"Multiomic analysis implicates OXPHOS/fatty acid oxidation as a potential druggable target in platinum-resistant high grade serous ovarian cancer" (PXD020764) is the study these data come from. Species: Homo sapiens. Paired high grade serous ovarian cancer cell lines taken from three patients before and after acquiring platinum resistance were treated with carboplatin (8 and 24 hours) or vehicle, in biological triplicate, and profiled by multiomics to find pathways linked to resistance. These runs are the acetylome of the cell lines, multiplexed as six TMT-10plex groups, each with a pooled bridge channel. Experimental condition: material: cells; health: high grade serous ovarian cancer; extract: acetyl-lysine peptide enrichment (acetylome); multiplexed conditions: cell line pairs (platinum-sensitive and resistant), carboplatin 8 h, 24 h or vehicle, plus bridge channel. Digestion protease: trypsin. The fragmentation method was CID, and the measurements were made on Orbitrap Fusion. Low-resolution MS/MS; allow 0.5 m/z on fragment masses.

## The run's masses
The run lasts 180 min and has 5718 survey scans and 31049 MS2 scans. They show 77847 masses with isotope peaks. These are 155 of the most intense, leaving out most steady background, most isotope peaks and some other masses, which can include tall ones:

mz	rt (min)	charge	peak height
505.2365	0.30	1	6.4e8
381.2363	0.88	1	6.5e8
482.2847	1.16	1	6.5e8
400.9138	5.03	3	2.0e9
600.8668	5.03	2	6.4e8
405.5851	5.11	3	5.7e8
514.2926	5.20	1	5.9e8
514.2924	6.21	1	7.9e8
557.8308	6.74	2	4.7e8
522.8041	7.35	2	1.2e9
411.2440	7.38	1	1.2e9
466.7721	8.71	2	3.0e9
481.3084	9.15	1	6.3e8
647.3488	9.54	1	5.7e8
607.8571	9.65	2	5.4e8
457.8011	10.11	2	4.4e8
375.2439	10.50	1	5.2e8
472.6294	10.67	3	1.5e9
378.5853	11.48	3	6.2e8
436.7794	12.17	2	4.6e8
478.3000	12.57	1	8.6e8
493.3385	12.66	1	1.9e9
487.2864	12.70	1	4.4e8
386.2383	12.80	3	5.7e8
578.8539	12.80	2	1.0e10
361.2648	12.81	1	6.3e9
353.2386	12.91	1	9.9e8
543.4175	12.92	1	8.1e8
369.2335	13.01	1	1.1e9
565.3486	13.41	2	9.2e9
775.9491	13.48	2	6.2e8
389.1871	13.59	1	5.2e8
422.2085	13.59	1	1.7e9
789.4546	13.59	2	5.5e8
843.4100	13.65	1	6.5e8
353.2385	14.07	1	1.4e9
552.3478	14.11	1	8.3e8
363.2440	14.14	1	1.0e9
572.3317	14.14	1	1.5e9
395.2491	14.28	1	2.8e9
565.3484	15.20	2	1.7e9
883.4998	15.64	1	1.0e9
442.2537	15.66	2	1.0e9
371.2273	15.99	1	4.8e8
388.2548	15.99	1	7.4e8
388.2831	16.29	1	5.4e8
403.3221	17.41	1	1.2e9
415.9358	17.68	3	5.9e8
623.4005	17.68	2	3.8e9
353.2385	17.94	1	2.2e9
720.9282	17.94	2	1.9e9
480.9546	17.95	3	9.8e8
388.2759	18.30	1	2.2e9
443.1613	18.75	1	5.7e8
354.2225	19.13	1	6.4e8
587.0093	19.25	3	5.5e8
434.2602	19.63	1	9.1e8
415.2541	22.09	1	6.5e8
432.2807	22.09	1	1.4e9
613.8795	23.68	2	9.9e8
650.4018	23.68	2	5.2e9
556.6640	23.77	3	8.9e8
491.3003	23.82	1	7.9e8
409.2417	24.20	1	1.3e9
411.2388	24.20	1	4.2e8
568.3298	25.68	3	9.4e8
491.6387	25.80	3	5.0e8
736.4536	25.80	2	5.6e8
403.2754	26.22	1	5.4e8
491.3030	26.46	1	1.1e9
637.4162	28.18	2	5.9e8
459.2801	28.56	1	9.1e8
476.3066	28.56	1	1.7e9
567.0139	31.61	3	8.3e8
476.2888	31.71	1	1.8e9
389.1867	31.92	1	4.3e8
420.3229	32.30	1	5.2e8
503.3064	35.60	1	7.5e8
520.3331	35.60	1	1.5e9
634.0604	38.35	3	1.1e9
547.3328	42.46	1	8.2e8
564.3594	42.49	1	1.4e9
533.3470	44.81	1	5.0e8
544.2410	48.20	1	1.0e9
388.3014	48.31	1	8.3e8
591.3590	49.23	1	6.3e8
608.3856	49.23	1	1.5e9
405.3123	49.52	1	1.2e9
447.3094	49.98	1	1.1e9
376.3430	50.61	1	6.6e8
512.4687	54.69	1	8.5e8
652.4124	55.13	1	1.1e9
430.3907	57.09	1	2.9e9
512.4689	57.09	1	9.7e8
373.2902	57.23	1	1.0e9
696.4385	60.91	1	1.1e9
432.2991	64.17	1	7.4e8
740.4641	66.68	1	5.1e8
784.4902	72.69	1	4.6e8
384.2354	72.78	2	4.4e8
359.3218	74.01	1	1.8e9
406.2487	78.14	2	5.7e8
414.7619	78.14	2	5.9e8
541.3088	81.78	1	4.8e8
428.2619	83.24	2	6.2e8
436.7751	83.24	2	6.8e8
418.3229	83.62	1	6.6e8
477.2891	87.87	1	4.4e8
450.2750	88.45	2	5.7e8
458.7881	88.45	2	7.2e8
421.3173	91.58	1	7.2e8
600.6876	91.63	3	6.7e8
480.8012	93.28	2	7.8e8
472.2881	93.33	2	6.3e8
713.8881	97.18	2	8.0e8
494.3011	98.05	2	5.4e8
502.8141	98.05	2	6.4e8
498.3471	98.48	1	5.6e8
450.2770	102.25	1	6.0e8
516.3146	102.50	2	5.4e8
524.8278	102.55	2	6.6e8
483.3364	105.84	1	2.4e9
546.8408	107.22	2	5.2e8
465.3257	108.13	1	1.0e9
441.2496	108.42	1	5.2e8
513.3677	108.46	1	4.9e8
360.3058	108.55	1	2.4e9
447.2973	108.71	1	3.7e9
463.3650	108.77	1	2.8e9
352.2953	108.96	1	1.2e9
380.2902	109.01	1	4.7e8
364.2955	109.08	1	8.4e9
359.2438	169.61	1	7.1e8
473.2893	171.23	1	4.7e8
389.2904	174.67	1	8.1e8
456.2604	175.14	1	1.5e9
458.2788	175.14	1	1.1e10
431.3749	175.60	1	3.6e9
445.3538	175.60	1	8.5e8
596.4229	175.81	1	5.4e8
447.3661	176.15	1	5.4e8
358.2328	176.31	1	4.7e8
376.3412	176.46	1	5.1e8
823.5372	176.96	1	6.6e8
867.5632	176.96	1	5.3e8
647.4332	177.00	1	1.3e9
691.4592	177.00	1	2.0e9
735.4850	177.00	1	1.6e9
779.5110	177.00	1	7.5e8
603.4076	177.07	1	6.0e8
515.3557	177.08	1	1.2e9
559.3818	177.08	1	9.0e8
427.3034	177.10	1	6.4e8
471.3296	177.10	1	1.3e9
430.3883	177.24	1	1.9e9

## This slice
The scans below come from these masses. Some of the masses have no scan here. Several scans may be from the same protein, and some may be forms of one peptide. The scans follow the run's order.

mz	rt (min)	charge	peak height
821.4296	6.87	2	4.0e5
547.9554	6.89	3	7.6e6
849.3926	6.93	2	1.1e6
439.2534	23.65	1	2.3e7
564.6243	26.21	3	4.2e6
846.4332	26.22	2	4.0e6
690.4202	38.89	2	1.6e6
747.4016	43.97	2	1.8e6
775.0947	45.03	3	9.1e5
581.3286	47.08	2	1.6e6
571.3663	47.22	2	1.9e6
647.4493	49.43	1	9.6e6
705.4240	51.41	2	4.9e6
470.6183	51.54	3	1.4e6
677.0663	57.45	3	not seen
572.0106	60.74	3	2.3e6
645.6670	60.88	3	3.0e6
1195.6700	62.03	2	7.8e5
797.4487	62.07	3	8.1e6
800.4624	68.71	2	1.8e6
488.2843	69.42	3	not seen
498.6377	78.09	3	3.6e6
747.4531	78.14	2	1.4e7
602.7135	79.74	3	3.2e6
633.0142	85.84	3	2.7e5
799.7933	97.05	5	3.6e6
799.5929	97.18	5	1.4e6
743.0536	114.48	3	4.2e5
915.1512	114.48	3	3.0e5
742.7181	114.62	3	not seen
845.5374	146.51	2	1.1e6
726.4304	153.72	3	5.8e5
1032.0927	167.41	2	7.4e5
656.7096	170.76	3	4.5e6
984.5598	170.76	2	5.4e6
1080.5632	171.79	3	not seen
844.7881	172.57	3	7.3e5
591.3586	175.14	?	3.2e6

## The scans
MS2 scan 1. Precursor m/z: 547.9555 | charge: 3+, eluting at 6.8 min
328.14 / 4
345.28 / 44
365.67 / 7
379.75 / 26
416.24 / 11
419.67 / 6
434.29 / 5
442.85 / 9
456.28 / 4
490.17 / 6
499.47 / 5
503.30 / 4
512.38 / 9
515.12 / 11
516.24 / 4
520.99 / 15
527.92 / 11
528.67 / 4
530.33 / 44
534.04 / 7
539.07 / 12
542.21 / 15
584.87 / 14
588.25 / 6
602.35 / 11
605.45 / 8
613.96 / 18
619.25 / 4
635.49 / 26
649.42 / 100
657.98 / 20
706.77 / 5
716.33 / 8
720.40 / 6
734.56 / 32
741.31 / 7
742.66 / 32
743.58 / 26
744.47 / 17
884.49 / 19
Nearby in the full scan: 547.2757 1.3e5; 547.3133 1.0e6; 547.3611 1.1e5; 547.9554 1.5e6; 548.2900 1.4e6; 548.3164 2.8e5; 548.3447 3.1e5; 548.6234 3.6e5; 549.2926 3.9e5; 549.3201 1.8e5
Assignments:
345.28: y2
588.25: y4
716.33: y5
884.49: y7
442.85: y7++
520.99: y8++
613.96: y10++
416.24: b2
602.35: b4
379.75: b5++
527.92: b8++
584.87: b9++
649.42: b10++
734.56: b11++
328.14: y2-NH3
741.31: b5-NH3
542.21: prec-H2O+++
Interpretation: (+229.16)-GEGERPAQNEK(+42.01)R, 0.99

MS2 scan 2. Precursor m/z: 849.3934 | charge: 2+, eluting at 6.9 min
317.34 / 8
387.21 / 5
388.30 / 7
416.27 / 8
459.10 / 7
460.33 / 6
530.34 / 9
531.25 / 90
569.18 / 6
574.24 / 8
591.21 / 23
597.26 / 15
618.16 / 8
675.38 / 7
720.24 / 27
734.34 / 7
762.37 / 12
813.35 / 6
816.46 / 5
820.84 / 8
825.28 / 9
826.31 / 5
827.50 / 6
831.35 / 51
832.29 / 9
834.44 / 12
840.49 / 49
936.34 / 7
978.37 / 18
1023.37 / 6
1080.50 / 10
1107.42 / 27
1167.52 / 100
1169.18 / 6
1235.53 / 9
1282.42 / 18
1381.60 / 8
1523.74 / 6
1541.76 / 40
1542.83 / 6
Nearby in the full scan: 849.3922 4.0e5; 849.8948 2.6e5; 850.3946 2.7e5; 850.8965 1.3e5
Assignments: no ion series assigned
Interpretation: no confident match

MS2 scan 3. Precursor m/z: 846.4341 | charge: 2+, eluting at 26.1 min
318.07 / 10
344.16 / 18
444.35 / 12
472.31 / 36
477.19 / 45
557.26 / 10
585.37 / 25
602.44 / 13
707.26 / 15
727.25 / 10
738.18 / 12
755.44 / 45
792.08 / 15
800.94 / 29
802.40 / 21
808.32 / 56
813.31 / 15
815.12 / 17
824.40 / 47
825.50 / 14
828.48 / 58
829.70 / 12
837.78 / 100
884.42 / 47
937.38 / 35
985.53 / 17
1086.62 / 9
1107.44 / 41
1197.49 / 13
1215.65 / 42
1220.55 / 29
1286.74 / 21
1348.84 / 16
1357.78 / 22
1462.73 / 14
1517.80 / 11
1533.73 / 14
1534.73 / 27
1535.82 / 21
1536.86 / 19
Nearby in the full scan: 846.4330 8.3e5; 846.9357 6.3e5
Assignments:
477.19: y4
707.26: y6
808.32: y7
937.38: y8
1107.44: y9
1220.55: y10
344.16: b1
472.31: b2
585.37: b3
755.44: b4
884.42: b5
985.53: b6
1086.62: b7
1215.65: b8
1286.74: b9
1357.78: b10
1517.80: b11
318.07: y2-NH3
444.35: a2
557.26: a3
837.78: prec-H2O++
Interpretation: (+229.16)-NQLK(+42.01)ETTEAAC(+57.02)R, 0.99

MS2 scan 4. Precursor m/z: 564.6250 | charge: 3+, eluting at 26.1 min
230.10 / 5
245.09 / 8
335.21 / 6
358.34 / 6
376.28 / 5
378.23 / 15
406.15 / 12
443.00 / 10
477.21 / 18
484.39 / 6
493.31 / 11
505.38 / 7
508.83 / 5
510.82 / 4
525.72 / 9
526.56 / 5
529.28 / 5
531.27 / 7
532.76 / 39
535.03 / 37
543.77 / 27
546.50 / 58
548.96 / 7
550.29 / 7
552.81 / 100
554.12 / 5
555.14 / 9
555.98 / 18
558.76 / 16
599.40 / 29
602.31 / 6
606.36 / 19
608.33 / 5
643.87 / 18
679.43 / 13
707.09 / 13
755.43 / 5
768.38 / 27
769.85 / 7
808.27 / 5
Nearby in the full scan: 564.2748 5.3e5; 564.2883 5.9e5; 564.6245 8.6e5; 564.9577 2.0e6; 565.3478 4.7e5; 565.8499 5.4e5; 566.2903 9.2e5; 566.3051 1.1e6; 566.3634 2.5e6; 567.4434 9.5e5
The same neutral mass as scan 3, at another charge and at about the same time. Recurring here: scan 3's b4, y4, y6 and y7.
Assignments:
335.21: y2
406.15: y3
477.21: y4
606.36: y5
707.09: y6
808.27: y7
755.43: b4
378.23: b4++
443.00: b5++
493.31: b6++
543.77: b7++
608.33: b8++
643.87: b9++
679.43: b10++
535.03: b7-H2O++
599.40: b8-H2O++
558.76: prec-H2O+++
Interpretation: (+229.16)-NQLK(+42.01)ETTEAAC(+57.02)R, 0.99

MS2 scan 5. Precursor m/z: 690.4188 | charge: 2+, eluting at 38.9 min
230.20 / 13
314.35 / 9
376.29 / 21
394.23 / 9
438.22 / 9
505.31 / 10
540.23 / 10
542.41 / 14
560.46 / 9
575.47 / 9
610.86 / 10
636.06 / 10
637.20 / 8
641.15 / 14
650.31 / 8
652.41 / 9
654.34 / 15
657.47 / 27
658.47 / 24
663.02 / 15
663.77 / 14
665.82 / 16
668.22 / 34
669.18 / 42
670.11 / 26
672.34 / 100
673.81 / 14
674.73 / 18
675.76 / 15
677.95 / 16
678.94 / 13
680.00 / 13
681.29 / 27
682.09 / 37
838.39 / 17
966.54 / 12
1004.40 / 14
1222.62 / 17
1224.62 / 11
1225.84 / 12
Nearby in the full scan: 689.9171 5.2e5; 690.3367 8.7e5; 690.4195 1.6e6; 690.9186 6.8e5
Assignments:
376.29: y1
505.31: y2
668.22: y3
838.39: y4
966.54: y5
540.23: y6++
542.41: b3
438.22: b5++
1004.40: b6
650.31: y3-H2O
681.29: prec-H2O++
Interpretation: (+229.16)-ALQK(+42.01)YEK(+229.16), 0.99

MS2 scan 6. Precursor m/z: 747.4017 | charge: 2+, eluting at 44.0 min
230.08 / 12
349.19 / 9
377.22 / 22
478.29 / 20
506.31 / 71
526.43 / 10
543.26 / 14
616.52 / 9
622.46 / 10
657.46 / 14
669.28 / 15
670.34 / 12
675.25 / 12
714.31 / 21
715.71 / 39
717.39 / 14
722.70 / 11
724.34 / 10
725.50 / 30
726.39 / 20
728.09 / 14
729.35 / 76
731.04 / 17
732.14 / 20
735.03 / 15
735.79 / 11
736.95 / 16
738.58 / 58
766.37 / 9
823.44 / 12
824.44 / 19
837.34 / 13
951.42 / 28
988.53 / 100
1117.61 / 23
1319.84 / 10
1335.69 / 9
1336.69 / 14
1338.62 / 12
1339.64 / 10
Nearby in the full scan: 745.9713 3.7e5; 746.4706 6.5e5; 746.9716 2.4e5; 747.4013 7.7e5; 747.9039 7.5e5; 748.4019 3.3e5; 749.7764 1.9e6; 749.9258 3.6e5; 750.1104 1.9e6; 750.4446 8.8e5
Assignments:
543.26: y4
657.46: y5
988.53: y8
1117.61: y9
377.22: b1
506.31: b2
766.37: b4
837.34: b5
951.42: b6
1319.84: b9
526.43: y4-NH3
349.19: a1
478.29: a2
738.58: prec-H2O++
Interpretation: (+229.16)-FEPYANPTK(+42.01)R, 0.99

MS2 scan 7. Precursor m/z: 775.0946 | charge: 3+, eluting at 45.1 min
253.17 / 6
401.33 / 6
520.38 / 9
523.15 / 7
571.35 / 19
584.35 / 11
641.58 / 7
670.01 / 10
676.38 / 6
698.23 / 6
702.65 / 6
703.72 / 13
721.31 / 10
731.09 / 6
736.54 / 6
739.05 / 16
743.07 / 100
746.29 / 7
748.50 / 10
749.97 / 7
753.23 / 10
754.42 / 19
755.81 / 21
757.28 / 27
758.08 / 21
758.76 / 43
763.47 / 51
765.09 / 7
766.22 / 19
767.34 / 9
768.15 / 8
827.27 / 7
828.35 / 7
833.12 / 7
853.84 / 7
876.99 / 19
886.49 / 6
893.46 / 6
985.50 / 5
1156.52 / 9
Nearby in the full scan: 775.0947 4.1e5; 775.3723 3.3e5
Assignments:
571.35: y5
757.28: y7
985.50: y11
1156.52: y14
763.47: y17++
520.38: b7++
584.35: b8++
641.58: b10++
670.01: b11++
698.23: b12++
755.81: b14++
827.27: b16++
754.42: y17-H2O++
746.29: b14-H2O++
Interpretation: (+229.16)-RGEIIAK(+42.01)QGGGGGGGSVPGIER, 0.90

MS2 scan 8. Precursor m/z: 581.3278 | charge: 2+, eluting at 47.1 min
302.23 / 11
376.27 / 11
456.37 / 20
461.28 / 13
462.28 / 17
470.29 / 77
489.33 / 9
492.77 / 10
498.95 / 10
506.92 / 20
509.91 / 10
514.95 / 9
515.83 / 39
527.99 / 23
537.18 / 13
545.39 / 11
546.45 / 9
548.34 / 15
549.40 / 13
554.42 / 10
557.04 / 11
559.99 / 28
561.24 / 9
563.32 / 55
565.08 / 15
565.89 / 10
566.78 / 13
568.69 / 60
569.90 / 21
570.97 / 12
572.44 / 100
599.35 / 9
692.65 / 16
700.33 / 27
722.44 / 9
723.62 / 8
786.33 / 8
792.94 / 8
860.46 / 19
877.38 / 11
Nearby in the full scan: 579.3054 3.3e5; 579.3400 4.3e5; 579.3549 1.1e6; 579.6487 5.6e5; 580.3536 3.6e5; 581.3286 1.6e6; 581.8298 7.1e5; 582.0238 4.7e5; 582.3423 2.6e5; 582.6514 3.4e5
Assignments:
302.23: y2
462.28: y3
563.32: y4
599.35: b4
700.33: b5
860.46: b6
515.83: b7++
572.44: prec-H2O++
Interpretation: (+229.16)-VAQATC(+57.02)K(+42.01)L, 0.95

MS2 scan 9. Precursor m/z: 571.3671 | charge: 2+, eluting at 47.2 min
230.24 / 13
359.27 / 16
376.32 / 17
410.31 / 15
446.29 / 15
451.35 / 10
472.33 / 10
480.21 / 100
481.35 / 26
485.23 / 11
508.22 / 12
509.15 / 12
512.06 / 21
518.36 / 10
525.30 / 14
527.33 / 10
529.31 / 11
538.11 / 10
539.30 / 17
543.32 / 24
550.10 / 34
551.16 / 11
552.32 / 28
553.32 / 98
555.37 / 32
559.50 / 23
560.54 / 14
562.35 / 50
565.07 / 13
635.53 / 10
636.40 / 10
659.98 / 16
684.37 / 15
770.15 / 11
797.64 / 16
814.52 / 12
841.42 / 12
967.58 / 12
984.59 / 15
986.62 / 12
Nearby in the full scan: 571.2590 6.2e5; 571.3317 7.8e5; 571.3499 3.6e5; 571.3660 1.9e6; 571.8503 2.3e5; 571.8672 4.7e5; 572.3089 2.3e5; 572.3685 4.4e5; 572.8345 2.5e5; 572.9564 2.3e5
Assignments:
529.31: y4
841.42: y7
485.23: b3
684.37: b5
797.64: b6
967.58: b7
562.35: prec-H2O++
Interpretation: (+229.16)-AALQALK(+42.01)R, 0.90

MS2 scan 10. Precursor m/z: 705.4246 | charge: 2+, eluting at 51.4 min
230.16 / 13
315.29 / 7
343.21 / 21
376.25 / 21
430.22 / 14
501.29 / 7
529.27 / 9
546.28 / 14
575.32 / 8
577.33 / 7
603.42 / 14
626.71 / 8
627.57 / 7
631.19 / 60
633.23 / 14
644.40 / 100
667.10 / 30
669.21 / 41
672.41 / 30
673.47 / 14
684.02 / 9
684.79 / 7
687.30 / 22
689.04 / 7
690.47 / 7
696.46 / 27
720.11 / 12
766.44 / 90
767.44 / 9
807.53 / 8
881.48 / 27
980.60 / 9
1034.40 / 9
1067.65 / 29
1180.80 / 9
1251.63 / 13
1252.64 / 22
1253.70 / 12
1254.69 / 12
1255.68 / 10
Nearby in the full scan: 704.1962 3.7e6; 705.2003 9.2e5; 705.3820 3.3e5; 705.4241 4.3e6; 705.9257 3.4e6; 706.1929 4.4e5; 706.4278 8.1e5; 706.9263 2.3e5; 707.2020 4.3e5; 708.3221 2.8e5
Assignments:
376.25: y1
546.28: y2
603.42: y3
766.44: y4
881.48: y5
980.60: y6
1067.65: y7
343.21: b1
430.22: b2
529.27: b3
644.40: b4
807.53: b5
315.29: a1
501.29: a3
696.46: prec-H2O++
767.44: y4 isotope
Interpretation: (+229.16)-LSVDYGK(+42.01)K(+229.16), 0.99

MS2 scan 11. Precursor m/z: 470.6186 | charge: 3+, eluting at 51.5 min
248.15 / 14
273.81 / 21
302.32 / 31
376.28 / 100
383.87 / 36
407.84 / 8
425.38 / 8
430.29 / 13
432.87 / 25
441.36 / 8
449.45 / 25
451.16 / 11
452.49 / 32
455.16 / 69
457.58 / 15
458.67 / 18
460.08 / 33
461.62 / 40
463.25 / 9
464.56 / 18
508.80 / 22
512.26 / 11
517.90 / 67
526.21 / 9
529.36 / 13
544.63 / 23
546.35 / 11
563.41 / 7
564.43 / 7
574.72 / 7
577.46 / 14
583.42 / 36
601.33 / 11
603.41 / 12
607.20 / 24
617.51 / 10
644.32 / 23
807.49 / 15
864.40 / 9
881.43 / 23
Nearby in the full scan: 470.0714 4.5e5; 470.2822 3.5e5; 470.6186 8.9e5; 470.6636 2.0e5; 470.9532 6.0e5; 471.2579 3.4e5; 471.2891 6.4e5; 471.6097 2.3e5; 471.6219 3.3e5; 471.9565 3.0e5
The same neutral mass as scan 10, at another charge and at about the same time. The peaks in common include that scan's b2, b3, b4, b5, y1, y2, y3 and y5.
Assignments:
376.28: y1
546.35: y2
273.81: y2++
603.41: y3
302.32: y3++
383.87: y4++
881.43: y5
441.36: y5++
430.29: b2
529.36: b3
644.32: b4
807.49: b5
864.40: b6
517.90: b7++
508.80: b7-H2O++
Interpretation: (+229.16)-LSVDYGK(+42.01)K(+229.16), 0.99

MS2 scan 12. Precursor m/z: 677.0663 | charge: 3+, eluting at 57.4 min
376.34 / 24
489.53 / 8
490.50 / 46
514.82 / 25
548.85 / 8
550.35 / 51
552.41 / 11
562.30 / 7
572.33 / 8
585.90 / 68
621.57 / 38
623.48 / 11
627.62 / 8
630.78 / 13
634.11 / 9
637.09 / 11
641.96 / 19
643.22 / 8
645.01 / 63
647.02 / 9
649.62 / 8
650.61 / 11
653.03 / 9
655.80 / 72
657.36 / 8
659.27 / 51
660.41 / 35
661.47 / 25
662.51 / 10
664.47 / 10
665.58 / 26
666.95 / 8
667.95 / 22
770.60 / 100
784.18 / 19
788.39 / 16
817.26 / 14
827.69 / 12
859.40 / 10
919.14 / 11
Assignments:
376.34: y1
490.50: y2
788.39: y4
859.40: y5
572.33: b4
514.82: b9++
550.35: b10++
585.90: b11++
621.57: b12++
770.60: b14++
827.69: b15++
Interpretation: (+229.16)-ALSAVSAQAAAAQK(+42.01)NK(+229.16), 0.90

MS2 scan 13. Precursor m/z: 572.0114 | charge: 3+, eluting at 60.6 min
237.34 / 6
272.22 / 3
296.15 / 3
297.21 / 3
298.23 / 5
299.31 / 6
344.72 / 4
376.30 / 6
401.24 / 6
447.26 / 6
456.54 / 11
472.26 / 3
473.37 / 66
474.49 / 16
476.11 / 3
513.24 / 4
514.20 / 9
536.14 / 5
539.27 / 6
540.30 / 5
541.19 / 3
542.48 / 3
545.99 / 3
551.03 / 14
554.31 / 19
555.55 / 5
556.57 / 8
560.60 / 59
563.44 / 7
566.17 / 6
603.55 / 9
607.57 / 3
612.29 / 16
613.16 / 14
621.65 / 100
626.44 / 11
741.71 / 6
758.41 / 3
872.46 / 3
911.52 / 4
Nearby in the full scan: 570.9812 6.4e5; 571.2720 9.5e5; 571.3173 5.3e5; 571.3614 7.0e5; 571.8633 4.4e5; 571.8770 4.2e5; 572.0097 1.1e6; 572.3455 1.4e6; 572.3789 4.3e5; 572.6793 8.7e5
Assignments:
376.30: y1
473.37: y2
237.34: y2++
560.60: y3
344.72: y4++
626.44: b4
911.52: b6
456.54: b6++
514.20: b7++
621.65: b9++
542.48: y3-H2O
612.29: b9-H2O++
474.49: y2 isotope
Interpretation: (+229.16)-AVLIDK(+42.01)DQSPK(+229.16), 0.99

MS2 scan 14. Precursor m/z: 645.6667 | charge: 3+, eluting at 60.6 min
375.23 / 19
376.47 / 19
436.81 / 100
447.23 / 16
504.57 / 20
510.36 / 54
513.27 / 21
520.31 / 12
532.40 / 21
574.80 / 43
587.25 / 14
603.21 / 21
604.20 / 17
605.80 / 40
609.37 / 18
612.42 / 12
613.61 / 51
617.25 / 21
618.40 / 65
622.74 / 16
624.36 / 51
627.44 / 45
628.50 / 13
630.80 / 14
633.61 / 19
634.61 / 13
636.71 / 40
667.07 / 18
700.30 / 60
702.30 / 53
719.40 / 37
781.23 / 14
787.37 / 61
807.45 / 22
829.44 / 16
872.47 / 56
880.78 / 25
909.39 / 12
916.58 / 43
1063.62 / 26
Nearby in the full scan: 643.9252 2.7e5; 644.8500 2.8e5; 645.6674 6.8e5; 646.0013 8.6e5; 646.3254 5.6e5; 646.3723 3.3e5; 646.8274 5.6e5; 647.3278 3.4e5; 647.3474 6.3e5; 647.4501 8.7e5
Assignments:
375.23: y3
700.30: y6
787.37: y7
916.58: y8
1063.62: y9
532.40: y9++
617.25: y10++
447.23: b2
702.30: b5
872.47: b6
436.81: b6++
510.36: b7++
574.80: b8++
618.40: b9++
781.23: b12++
880.78: b14++
807.45: b13-H2O++
603.21: y5 or b4
667.07: y11++ or b10++
Interpretation: (+229.16)-GC(+57.02)GVVK(+42.01)FESPEVAER, 0.99

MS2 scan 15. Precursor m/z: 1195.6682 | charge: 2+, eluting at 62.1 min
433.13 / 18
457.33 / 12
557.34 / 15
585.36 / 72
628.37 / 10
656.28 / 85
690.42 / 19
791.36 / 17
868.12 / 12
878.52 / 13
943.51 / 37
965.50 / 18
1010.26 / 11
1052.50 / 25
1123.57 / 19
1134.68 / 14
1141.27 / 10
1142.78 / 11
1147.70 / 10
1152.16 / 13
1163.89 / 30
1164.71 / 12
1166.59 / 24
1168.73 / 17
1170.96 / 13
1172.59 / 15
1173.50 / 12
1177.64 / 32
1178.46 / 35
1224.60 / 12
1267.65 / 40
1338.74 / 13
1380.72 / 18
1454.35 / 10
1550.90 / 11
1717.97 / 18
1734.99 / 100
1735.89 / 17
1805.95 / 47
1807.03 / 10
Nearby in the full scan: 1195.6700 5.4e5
Assignments:
433.13: y2
690.42: y5
791.36: y6
878.52: y7
965.50: y8
1052.50: y9
1166.59: y10
1267.65: y11
1380.72: y12
1550.90: y13
1734.99: y15
868.12: y15++
1805.95: y16
457.33: b2
585.36: b3
656.28: b4
1123.57: b8
1224.60: b9
1338.74: b10
1717.97: y15-NH3
557.34: a3
628.37: a4
1735.89: y15 isotope
1807.03: y16 isotope
Interpretation: (+229.16)-NLQAPSK(+42.01)LTNSSSTGTVGK(+229.16), 0.99

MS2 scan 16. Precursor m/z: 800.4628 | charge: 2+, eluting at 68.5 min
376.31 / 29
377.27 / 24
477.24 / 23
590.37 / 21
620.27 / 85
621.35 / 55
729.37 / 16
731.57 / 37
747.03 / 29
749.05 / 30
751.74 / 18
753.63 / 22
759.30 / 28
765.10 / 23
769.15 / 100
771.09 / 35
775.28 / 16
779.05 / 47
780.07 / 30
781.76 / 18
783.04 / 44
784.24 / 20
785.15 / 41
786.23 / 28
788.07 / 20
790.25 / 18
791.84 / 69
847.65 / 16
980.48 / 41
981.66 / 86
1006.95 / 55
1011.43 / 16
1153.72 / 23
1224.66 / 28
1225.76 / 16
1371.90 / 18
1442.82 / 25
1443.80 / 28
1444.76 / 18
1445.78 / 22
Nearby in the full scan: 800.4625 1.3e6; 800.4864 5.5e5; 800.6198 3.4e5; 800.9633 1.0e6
Assignments:
376.31: y1
590.37: y3
753.63: y4
980.48: y6
620.27: b4
790.25: b5
847.65: b6
1224.66: b9
477.24: y2 or a3
791.84: prec-H2O++
1225.76: b9 isotope
Interpretation: (+229.16)-FAGDK(+42.01)GYLTK(+229.16), 0.99

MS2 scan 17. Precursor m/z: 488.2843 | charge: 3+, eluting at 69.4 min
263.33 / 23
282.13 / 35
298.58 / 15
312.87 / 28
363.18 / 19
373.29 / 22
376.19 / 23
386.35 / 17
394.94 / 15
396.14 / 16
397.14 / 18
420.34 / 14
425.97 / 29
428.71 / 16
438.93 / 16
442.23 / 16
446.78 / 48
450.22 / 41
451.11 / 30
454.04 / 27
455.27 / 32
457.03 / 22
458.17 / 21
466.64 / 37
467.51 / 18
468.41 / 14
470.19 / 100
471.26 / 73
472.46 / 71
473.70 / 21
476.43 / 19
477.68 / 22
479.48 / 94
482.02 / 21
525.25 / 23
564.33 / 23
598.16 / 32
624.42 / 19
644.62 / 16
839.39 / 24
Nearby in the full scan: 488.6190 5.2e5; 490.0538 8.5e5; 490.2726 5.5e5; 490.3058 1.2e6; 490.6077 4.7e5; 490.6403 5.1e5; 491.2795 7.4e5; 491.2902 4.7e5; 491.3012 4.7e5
Assignments:
564.33: y4
839.39: y6
420.34: y6++
470.19: y7++
525.25: b3
263.33: b3++
624.42: b4
312.87: b4++
386.35: b5++
450.22: b6++
Interpretation: (+229.16)-SHAVFQIYLR, 0.99

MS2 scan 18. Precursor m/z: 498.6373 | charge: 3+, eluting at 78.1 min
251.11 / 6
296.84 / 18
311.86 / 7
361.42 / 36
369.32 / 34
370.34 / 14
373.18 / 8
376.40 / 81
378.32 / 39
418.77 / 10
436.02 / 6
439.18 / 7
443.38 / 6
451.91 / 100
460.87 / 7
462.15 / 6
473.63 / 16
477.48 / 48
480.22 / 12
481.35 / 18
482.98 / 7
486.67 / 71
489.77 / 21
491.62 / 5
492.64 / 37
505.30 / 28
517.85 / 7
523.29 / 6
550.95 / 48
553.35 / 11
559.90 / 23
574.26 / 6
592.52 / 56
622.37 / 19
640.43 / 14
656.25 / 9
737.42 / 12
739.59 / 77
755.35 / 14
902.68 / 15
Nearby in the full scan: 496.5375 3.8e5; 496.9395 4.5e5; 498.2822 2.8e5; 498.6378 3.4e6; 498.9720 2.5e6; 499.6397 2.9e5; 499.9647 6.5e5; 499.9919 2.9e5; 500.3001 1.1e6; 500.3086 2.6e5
Assignments:
376.40: y1
505.30: y2
592.52: y3
296.84: y3++
755.35: y4
378.32: y4++
553.35: b3
640.43: b4
739.59: b5
902.68: b6
451.91: b6++
559.90: b8++
574.26: y3-H2O
737.42: y4-H2O
418.77: y5-H2O++
622.37: b4-H2O
311.86: b4-H2O++
361.42: b5-H2O++
486.67: b7-H2O++
550.95: b8-H2O++
492.64: prec-H2O+++
Interpretation: (+229.16)-PLISVYSEK(+229.16), 0.90; alternatively (+229.16)-DTLVDVVFK(+229.16), 0.05

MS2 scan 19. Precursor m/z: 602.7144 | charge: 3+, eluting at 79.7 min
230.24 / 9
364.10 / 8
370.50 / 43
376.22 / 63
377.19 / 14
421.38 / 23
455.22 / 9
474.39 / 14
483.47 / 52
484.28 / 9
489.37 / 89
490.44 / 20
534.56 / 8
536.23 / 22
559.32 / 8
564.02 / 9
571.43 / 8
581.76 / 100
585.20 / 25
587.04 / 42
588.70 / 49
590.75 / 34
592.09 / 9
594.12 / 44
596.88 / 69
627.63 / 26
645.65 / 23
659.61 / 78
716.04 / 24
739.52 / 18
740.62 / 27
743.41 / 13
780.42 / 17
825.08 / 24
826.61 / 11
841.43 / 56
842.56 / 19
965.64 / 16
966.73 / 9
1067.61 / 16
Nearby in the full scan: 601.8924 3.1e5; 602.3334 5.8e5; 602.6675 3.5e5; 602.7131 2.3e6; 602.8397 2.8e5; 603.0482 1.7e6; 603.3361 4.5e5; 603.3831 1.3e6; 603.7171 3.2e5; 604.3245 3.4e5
Assignments:
376.22: y1
489.37: y2
739.52: y4
965.64: y6
483.47: y6++
590.75: y8++
627.63: b4
740.62: b5
841.43: b6
421.38: b6++
1067.61: b8
534.56: b8++
659.61: b10++
716.04: b11++
474.39: y6-H2O++
594.12: b9-H2O++
596.88: prec-H2O+++
377.19: y1 isotope
490.44: y2 isotope
842.56: b6 isotope
966.73: y6 isotope
Interpretation: (+229.16)-AVGK(+42.01)LTPEHLIK(+229.16), 0.99

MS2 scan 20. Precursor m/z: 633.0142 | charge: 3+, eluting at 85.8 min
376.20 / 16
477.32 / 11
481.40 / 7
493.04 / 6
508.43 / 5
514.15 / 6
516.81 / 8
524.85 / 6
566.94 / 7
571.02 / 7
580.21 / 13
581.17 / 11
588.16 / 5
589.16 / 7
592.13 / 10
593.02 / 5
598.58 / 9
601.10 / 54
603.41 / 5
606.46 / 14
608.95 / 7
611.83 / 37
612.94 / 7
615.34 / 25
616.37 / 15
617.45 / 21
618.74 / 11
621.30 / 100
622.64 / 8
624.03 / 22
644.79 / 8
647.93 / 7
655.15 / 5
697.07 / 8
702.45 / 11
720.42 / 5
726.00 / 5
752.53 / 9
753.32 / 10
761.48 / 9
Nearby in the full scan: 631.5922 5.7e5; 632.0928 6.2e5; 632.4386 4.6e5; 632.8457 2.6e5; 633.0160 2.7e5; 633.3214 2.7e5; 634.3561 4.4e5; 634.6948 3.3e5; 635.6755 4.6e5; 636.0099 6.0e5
Assignments:
376.20: y1
566.94: y7++
720.42: y9++
571.02: b7++
644.79: b8++
726.00: b9++
761.48: b10++
752.53: b10-H2O++
Interpretation: (+229.16)-LDHK(+42.01)FDLM(+15.99)YAK(+229.16), 0.90

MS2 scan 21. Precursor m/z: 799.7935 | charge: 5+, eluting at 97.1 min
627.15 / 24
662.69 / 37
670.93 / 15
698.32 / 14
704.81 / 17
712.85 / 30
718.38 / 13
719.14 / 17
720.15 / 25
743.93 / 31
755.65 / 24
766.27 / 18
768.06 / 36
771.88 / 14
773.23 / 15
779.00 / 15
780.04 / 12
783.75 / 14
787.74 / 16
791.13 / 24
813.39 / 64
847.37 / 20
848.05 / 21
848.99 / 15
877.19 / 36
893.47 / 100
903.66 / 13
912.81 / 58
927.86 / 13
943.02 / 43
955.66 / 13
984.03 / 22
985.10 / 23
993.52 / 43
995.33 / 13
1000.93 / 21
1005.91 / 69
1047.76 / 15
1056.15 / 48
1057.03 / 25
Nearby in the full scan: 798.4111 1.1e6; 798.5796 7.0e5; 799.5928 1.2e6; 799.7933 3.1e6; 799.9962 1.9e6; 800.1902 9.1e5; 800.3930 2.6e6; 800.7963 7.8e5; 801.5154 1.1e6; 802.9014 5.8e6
Assignments:
766.27: y6
995.33: y8
877.19: y13++
1005.91: y15++
1056.15: y16++
627.15: b9++
720.15: b10++
755.65: b11++
993.52: b15++
Interpretation: (+229.16)-SLVLQRPQTWADC(+57.02)VTWAC(+57.02)HHWHTQYSNNIR picked at isotope +1, 0.45; alternatively (+229.16)-SLVLQ(+0.98)RPQTWADC(+57.02)VTWAC(+57.02)HHWHTQYSNNIR, 0.25; alternatively (+229.16)-SLVLQRPQ(+0.98)TWADC(+57.02)VTWAC(+57.02)HHWHTQYSNNIR, 0.15

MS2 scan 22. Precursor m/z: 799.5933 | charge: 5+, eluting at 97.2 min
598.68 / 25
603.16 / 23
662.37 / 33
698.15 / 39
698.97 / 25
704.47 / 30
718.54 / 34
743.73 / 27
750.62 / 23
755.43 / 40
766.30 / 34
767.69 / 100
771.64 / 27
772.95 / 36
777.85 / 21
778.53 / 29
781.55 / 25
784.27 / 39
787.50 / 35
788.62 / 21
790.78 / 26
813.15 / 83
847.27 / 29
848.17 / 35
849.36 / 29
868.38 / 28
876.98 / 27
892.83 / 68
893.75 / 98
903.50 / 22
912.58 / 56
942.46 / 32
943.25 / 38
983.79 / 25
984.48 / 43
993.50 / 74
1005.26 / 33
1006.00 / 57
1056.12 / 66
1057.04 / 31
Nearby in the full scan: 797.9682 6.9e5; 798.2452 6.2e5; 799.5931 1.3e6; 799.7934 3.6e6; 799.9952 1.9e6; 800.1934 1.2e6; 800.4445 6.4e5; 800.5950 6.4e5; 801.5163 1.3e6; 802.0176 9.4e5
Assignments:
603.16: y5
766.30: y6
876.98: y13++
1056.12: y16++
704.47: y16+++
790.78: y18+++
755.43: b11++
813.15: b12++
993.50: b15++
Interpretation: (+229.16)-SLVLQRPQTWADC(+57.02)VTWAC(+57.02)HHWHTQYSNNIR, 0.90

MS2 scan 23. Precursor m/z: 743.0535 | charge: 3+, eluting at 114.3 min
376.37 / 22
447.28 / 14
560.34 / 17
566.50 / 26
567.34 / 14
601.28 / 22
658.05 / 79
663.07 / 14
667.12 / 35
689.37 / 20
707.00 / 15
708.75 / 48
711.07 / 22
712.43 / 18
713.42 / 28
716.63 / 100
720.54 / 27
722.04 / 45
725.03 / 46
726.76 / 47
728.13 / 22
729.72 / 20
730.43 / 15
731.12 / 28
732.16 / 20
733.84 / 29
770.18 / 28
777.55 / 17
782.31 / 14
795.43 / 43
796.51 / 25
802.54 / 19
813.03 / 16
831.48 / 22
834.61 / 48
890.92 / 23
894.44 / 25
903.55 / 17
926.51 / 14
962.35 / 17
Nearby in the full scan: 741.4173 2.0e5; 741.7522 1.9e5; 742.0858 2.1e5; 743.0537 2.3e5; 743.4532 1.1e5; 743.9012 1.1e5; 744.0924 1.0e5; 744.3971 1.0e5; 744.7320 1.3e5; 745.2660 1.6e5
Assignments:
795.43: y7
894.44: y8
716.63: b10++
658.05: b9-H2O++
903.55: b14-H2O++
667.12: b9++ or y5
962.35: b6 or b15++
796.51: y7 isotope
Interpretation: (+229.16)-LSC(+57.02)GEWK(+42.01)SLVGATYVER picked at isotope +1, 0.40

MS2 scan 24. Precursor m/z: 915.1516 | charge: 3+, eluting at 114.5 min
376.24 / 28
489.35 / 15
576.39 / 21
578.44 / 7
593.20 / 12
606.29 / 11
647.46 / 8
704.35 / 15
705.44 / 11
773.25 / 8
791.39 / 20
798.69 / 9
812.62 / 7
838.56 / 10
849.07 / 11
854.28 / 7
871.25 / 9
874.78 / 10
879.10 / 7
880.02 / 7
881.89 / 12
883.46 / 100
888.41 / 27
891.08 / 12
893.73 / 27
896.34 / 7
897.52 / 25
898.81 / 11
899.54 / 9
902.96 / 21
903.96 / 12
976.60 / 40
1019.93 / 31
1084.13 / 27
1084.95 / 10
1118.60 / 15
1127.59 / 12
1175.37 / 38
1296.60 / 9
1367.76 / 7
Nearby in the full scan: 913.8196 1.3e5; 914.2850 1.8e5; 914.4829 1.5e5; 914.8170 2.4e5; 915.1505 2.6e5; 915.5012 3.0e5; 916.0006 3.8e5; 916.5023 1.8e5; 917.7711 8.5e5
Assignments:
376.24: y1
489.35: y2
576.39: y3
647.46: y4
704.35: y5
791.39: y6
897.52: y15++
593.20: b3
891.08: b14++
1019.93: b16++
881.89: b14-H2O++
1175.37: b20-NH3++
Interpretation: (+229.16)-EAYPEEAYIADLDAK(+42.01)SGASLK(+229.16) picked at isotope +2, 0.90

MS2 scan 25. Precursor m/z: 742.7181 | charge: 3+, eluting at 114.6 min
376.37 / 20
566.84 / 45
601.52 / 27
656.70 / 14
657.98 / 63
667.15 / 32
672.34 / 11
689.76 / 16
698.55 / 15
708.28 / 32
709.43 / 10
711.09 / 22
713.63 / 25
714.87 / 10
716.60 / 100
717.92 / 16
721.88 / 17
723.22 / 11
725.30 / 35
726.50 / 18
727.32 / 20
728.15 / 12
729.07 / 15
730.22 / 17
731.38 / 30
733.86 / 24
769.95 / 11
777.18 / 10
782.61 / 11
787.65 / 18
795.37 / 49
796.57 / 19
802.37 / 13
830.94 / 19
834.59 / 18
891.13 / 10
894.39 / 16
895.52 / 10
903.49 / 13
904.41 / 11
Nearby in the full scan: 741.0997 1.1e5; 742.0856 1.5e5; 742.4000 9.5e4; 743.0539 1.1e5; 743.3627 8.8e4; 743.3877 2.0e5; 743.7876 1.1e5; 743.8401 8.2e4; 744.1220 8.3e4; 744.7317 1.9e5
Assignments:
795.37: y7
894.39: y8
566.84: b7++
716.60: b10++
830.94: b13++
657.98: b9-H2O++
667.15: y5 or b9++
895.52: y8 isotope
Interpretation: (+229.16)-LSC(+57.02)GEWK(+42.01)SLVGATYVER, 0.90

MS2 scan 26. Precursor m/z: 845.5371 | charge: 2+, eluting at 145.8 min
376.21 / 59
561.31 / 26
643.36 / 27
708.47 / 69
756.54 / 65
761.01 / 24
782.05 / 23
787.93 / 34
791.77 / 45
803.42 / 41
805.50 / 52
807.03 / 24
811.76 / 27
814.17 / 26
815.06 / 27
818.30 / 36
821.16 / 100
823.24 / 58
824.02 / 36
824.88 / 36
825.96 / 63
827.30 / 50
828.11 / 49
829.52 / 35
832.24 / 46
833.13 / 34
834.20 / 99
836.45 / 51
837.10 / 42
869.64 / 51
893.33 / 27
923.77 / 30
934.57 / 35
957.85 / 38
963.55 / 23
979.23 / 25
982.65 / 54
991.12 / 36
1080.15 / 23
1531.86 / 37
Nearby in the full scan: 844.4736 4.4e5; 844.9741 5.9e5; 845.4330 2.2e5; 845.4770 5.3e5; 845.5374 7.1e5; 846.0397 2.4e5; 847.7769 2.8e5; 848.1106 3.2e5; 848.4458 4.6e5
Assignments:
376.21: y1
561.31: y3
708.47: y4
934.57: y6
643.36: b5
756.54: b6
869.64: b7
982.65: b8
803.42: y5-H2O
836.45: prec-H2O++
Interpretation: (+229.16)-LAGATLLIFANK(+229.16), 0.99

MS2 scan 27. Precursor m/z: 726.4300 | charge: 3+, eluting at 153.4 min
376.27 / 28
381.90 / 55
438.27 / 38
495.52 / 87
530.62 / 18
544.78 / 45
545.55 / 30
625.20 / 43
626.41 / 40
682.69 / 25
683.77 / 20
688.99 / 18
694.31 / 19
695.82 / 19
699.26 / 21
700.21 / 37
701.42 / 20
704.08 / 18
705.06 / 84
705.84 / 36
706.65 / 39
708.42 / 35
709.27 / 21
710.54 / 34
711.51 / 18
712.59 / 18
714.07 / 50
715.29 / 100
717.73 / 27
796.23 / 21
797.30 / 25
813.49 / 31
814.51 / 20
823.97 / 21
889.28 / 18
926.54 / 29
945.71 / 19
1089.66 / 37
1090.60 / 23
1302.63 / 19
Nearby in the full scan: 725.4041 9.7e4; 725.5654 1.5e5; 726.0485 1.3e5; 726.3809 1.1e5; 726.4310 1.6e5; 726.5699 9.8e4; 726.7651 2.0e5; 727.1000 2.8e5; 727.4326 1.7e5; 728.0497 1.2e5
Assignments:
813.49: y7
926.54: y8
1089.66: y9
1302.63: y11
708.42: y12++
381.90: b5++
438.27: b6++
495.52: b7++
544.78: b8++
682.69: b10++
796.23: b12++
889.28: b14++
945.71: b15++
814.51: y7 isotope
1090.60: y9 isotope
Interpretation: (+229.16)-IAPNHLNVYINLANLIR, 0.99

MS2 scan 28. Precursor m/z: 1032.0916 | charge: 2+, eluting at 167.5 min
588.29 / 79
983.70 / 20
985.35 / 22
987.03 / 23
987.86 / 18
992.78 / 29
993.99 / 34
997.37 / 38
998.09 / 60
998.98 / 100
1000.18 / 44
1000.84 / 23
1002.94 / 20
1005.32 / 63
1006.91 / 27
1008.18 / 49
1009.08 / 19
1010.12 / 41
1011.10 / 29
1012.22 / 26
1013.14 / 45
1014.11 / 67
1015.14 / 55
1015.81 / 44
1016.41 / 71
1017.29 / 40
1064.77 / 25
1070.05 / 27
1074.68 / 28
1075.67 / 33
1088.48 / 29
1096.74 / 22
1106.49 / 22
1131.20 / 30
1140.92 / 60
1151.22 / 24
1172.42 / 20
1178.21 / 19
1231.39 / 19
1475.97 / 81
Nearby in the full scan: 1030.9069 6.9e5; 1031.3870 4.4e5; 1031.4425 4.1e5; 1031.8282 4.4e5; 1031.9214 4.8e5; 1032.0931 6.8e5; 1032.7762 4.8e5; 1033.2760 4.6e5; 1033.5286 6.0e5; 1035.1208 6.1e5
Assignments:
992.78: y7
1475.97: y12
588.29: b3
Interpretation: (+229.16)-ENDPSSVLLFLVGSK(+229.16), 0.50

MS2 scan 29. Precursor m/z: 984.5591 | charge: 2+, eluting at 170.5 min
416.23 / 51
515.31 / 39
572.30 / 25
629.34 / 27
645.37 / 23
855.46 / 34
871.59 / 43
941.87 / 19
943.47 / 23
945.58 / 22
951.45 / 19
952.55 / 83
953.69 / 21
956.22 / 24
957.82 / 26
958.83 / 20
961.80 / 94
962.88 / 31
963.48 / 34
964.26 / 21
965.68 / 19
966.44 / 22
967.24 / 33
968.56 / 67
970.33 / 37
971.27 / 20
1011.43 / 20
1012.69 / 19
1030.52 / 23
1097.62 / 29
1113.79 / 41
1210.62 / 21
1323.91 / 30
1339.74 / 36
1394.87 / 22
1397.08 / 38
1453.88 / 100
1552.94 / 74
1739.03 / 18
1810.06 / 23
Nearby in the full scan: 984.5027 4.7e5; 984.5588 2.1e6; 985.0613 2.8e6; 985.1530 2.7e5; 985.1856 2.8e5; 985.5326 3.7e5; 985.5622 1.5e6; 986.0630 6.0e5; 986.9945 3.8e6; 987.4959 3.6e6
Assignments:
645.37: y7
871.59: y9
1113.79: y11
1339.74: y13
1453.88: y15
1552.94: y16
416.23: b1
515.31: b2
572.30: b3
629.34: b4
855.46: b6
968.56: b7
1097.62: b8
1210.62: b9
1323.91: b10
1394.87: b11
Interpretation: (+229.16)-WVGGPEIELIAIATGGR, 0.99

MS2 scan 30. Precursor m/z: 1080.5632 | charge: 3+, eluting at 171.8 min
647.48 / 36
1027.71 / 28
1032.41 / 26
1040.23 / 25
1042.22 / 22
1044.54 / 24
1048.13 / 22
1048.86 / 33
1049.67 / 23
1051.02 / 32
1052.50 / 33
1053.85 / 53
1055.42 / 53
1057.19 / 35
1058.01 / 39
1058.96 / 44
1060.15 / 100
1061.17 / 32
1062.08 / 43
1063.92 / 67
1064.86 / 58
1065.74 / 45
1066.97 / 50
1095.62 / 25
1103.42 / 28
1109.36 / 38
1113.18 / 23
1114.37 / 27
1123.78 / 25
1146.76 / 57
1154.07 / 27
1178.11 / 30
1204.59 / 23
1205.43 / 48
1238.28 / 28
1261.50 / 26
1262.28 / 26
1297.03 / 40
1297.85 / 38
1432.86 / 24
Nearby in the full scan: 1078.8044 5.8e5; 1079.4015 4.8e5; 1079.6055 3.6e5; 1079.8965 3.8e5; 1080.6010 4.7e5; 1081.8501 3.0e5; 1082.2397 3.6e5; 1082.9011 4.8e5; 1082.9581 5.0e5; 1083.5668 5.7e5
Assignments: no ion series assigned
Interpretation: unassigned

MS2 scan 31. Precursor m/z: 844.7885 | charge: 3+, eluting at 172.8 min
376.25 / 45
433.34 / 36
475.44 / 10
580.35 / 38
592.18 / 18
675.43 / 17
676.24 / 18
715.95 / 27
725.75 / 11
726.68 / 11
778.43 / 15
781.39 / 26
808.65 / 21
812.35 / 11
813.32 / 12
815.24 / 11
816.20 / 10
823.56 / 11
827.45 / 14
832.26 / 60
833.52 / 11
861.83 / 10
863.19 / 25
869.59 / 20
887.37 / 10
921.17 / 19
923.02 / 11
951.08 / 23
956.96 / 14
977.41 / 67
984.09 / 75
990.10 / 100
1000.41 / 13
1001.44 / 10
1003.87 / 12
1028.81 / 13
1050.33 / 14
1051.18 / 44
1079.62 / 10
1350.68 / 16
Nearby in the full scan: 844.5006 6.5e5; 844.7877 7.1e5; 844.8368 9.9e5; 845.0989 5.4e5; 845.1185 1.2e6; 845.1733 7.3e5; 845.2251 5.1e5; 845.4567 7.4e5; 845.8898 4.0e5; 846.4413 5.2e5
Assignments:
376.25: y1
433.34: y2
580.35: y3
808.65: y5
823.56: y12++
990.10: y14++
887.37: b5
1000.41: b6
715.95: b10++
781.39: b11++
863.19: b12++
977.41: b14++
1050.33: b15++
675.43: y4-H2O
869.59: b5-H2O
1001.44: b6 isotope
Interpretation: (+229.16)-NLPYK(+42.01)ITAEEMYDIFGK(+229.16), 0.99

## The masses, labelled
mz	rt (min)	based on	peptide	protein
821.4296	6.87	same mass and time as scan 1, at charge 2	(+229.16)-GEGERPAQNEK(+42.01)R	HNRNPM
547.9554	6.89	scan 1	(+229.16)-GEGERPAQNEK(+42.01)R	HNRNPM
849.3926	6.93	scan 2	unknown	-
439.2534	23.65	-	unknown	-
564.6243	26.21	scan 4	(+229.16)-NQLK(+42.01)ETTEAAC(+57.02)R	GSTK1
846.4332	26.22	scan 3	(+229.16)-NQLK(+42.01)ETTEAAC(+57.02)R	GSTK1
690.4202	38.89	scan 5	(+229.16)-ALQK(+42.01)YEK(+229.16)	CCT5
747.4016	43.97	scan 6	(+229.16)-FEPYANPTK(+42.01)R	HNRNPM
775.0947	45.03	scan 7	(+229.16)-RGEIIAK(+42.01)QGGGGGGGSVPGIER	HNRNPM
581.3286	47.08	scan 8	(+229.16)-VAQATC(+57.02)K(+42.01)L	HMGCL
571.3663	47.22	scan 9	(+229.16)-AALQALK(+42.01)R	CHMP4B (or a close relative)
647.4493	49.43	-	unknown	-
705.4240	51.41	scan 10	(+229.16)-LSVDYGK(+42.01)K(+229.16)	TUBA1A (or a close relative)
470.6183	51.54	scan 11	(+229.16)-LSVDYGK(+42.01)K(+229.16)	TUBA1A (or a close relative)
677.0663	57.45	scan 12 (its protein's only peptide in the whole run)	(+229.16)-ALSAVSAQAAAAQK(+42.01)NK(+229.16)	TAF4 (rests on one peptide)
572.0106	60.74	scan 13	(+229.16)-AVLIDK(+42.01)DQSPK(+229.16)	HIBCH
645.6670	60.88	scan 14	(+229.16)-GC(+57.02)GVVK(+42.01)FESPEVAER	HNRNPM
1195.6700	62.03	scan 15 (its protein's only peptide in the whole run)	(+229.16)-NLQAPSK(+42.01)LTNSSSTGTVGK(+229.16)	UBN2 (rests on one peptide)
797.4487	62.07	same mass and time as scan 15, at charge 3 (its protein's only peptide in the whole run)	(+229.16)-NLQAPSK(+42.01)LTNSSSTGTVGK(+229.16)	UBN2 (rests on one peptide)
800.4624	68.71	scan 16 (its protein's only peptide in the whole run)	(+229.16)-FAGDK(+42.01)GYLTK(+229.16)	S100A10 (rests on one peptide)
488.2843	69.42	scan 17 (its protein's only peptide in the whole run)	(+229.16)-SHAVFQIYLR	KIF18A (rests on one peptide)
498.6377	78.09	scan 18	(+229.16)-PLISVYSEK(+229.16)	RPL4
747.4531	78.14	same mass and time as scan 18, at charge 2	(+229.16)-PLISVYSEK(+229.16)	RPL4
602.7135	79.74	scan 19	(+229.16)-AVGK(+42.01)LTPEHLIK(+229.16)	EP400
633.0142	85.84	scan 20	(+229.16)-LDHK(+42.01)FDLM(+15.99)YAK(+229.16)	TUBA1A (or a close relative)
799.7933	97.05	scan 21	(+229.16)-SLVLQRPQTWADC(+57.02)VTWAC(+57.02)HHWHTQYSNNIR picked at isotope +1 (uncertain)	UBA1
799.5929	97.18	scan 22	(+229.16)-SLVLQRPQTWADC(+57.02)VTWAC(+57.02)HHWHTQYSNNIR	UBA1
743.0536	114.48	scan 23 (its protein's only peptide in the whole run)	(+229.16)-LSC(+57.02)GEWK(+42.01)SLVGATYVER picked at isotope +1 (only a guess)	THNSL1, if the peptide is right (rests on one peptide)
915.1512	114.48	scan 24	(+229.16)-EAYPEEAYIADLDAK(+42.01)SGASLK(+229.16) picked at isotope +2	ACLY
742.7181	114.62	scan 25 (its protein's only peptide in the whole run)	(+229.16)-LSC(+57.02)GEWK(+42.01)SLVGATYVER	THNSL1 (rests on one peptide)
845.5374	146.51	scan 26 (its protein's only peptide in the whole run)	(+229.16)-LAGATLLIFANK(+229.16)	ARL2 (rests on one peptide)
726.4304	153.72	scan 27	(+229.16)-IAPNHLNVYINLANLIR	TMTC3
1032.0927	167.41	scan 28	(+229.16)-ENDPSSVLLFLVGSK(+229.16) (only a guess)	RAB34, if the peptide is right
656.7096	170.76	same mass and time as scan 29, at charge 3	(+229.16)-WVGGPEIELIAIATGGR	CCT5
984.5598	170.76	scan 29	(+229.16)-WVGGPEIELIAIATGGR	CCT5
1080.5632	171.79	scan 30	unknown	-
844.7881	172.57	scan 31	(+229.16)-NLPYK(+42.01)ITAEEMYDIFGK(+229.16)	SF3B6
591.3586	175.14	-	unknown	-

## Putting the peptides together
- Scans 1, 6, 7 and 14: 4 peptides of Heterogeneous nuclear ribonucleoprotein M (HNRNPM, P52272). These scans cover residues 38-49, 61-70, 382-403 and 693-707 of its 730 residues.
- Scans 5 and 29: 2 peptides of T-complex protein 1 subunit epsilon (CCT5, P48643). These scans cover residues 276-282 and 324-340 of its 541 residues.
- Scans 10, 11 and 20: 2 peptides of Tubulin alpha-1A chain (TUBA1A, Q71U36). These scans cover residues 157-164 and 391-401 of its 451 residues. Each could also come from a close relative.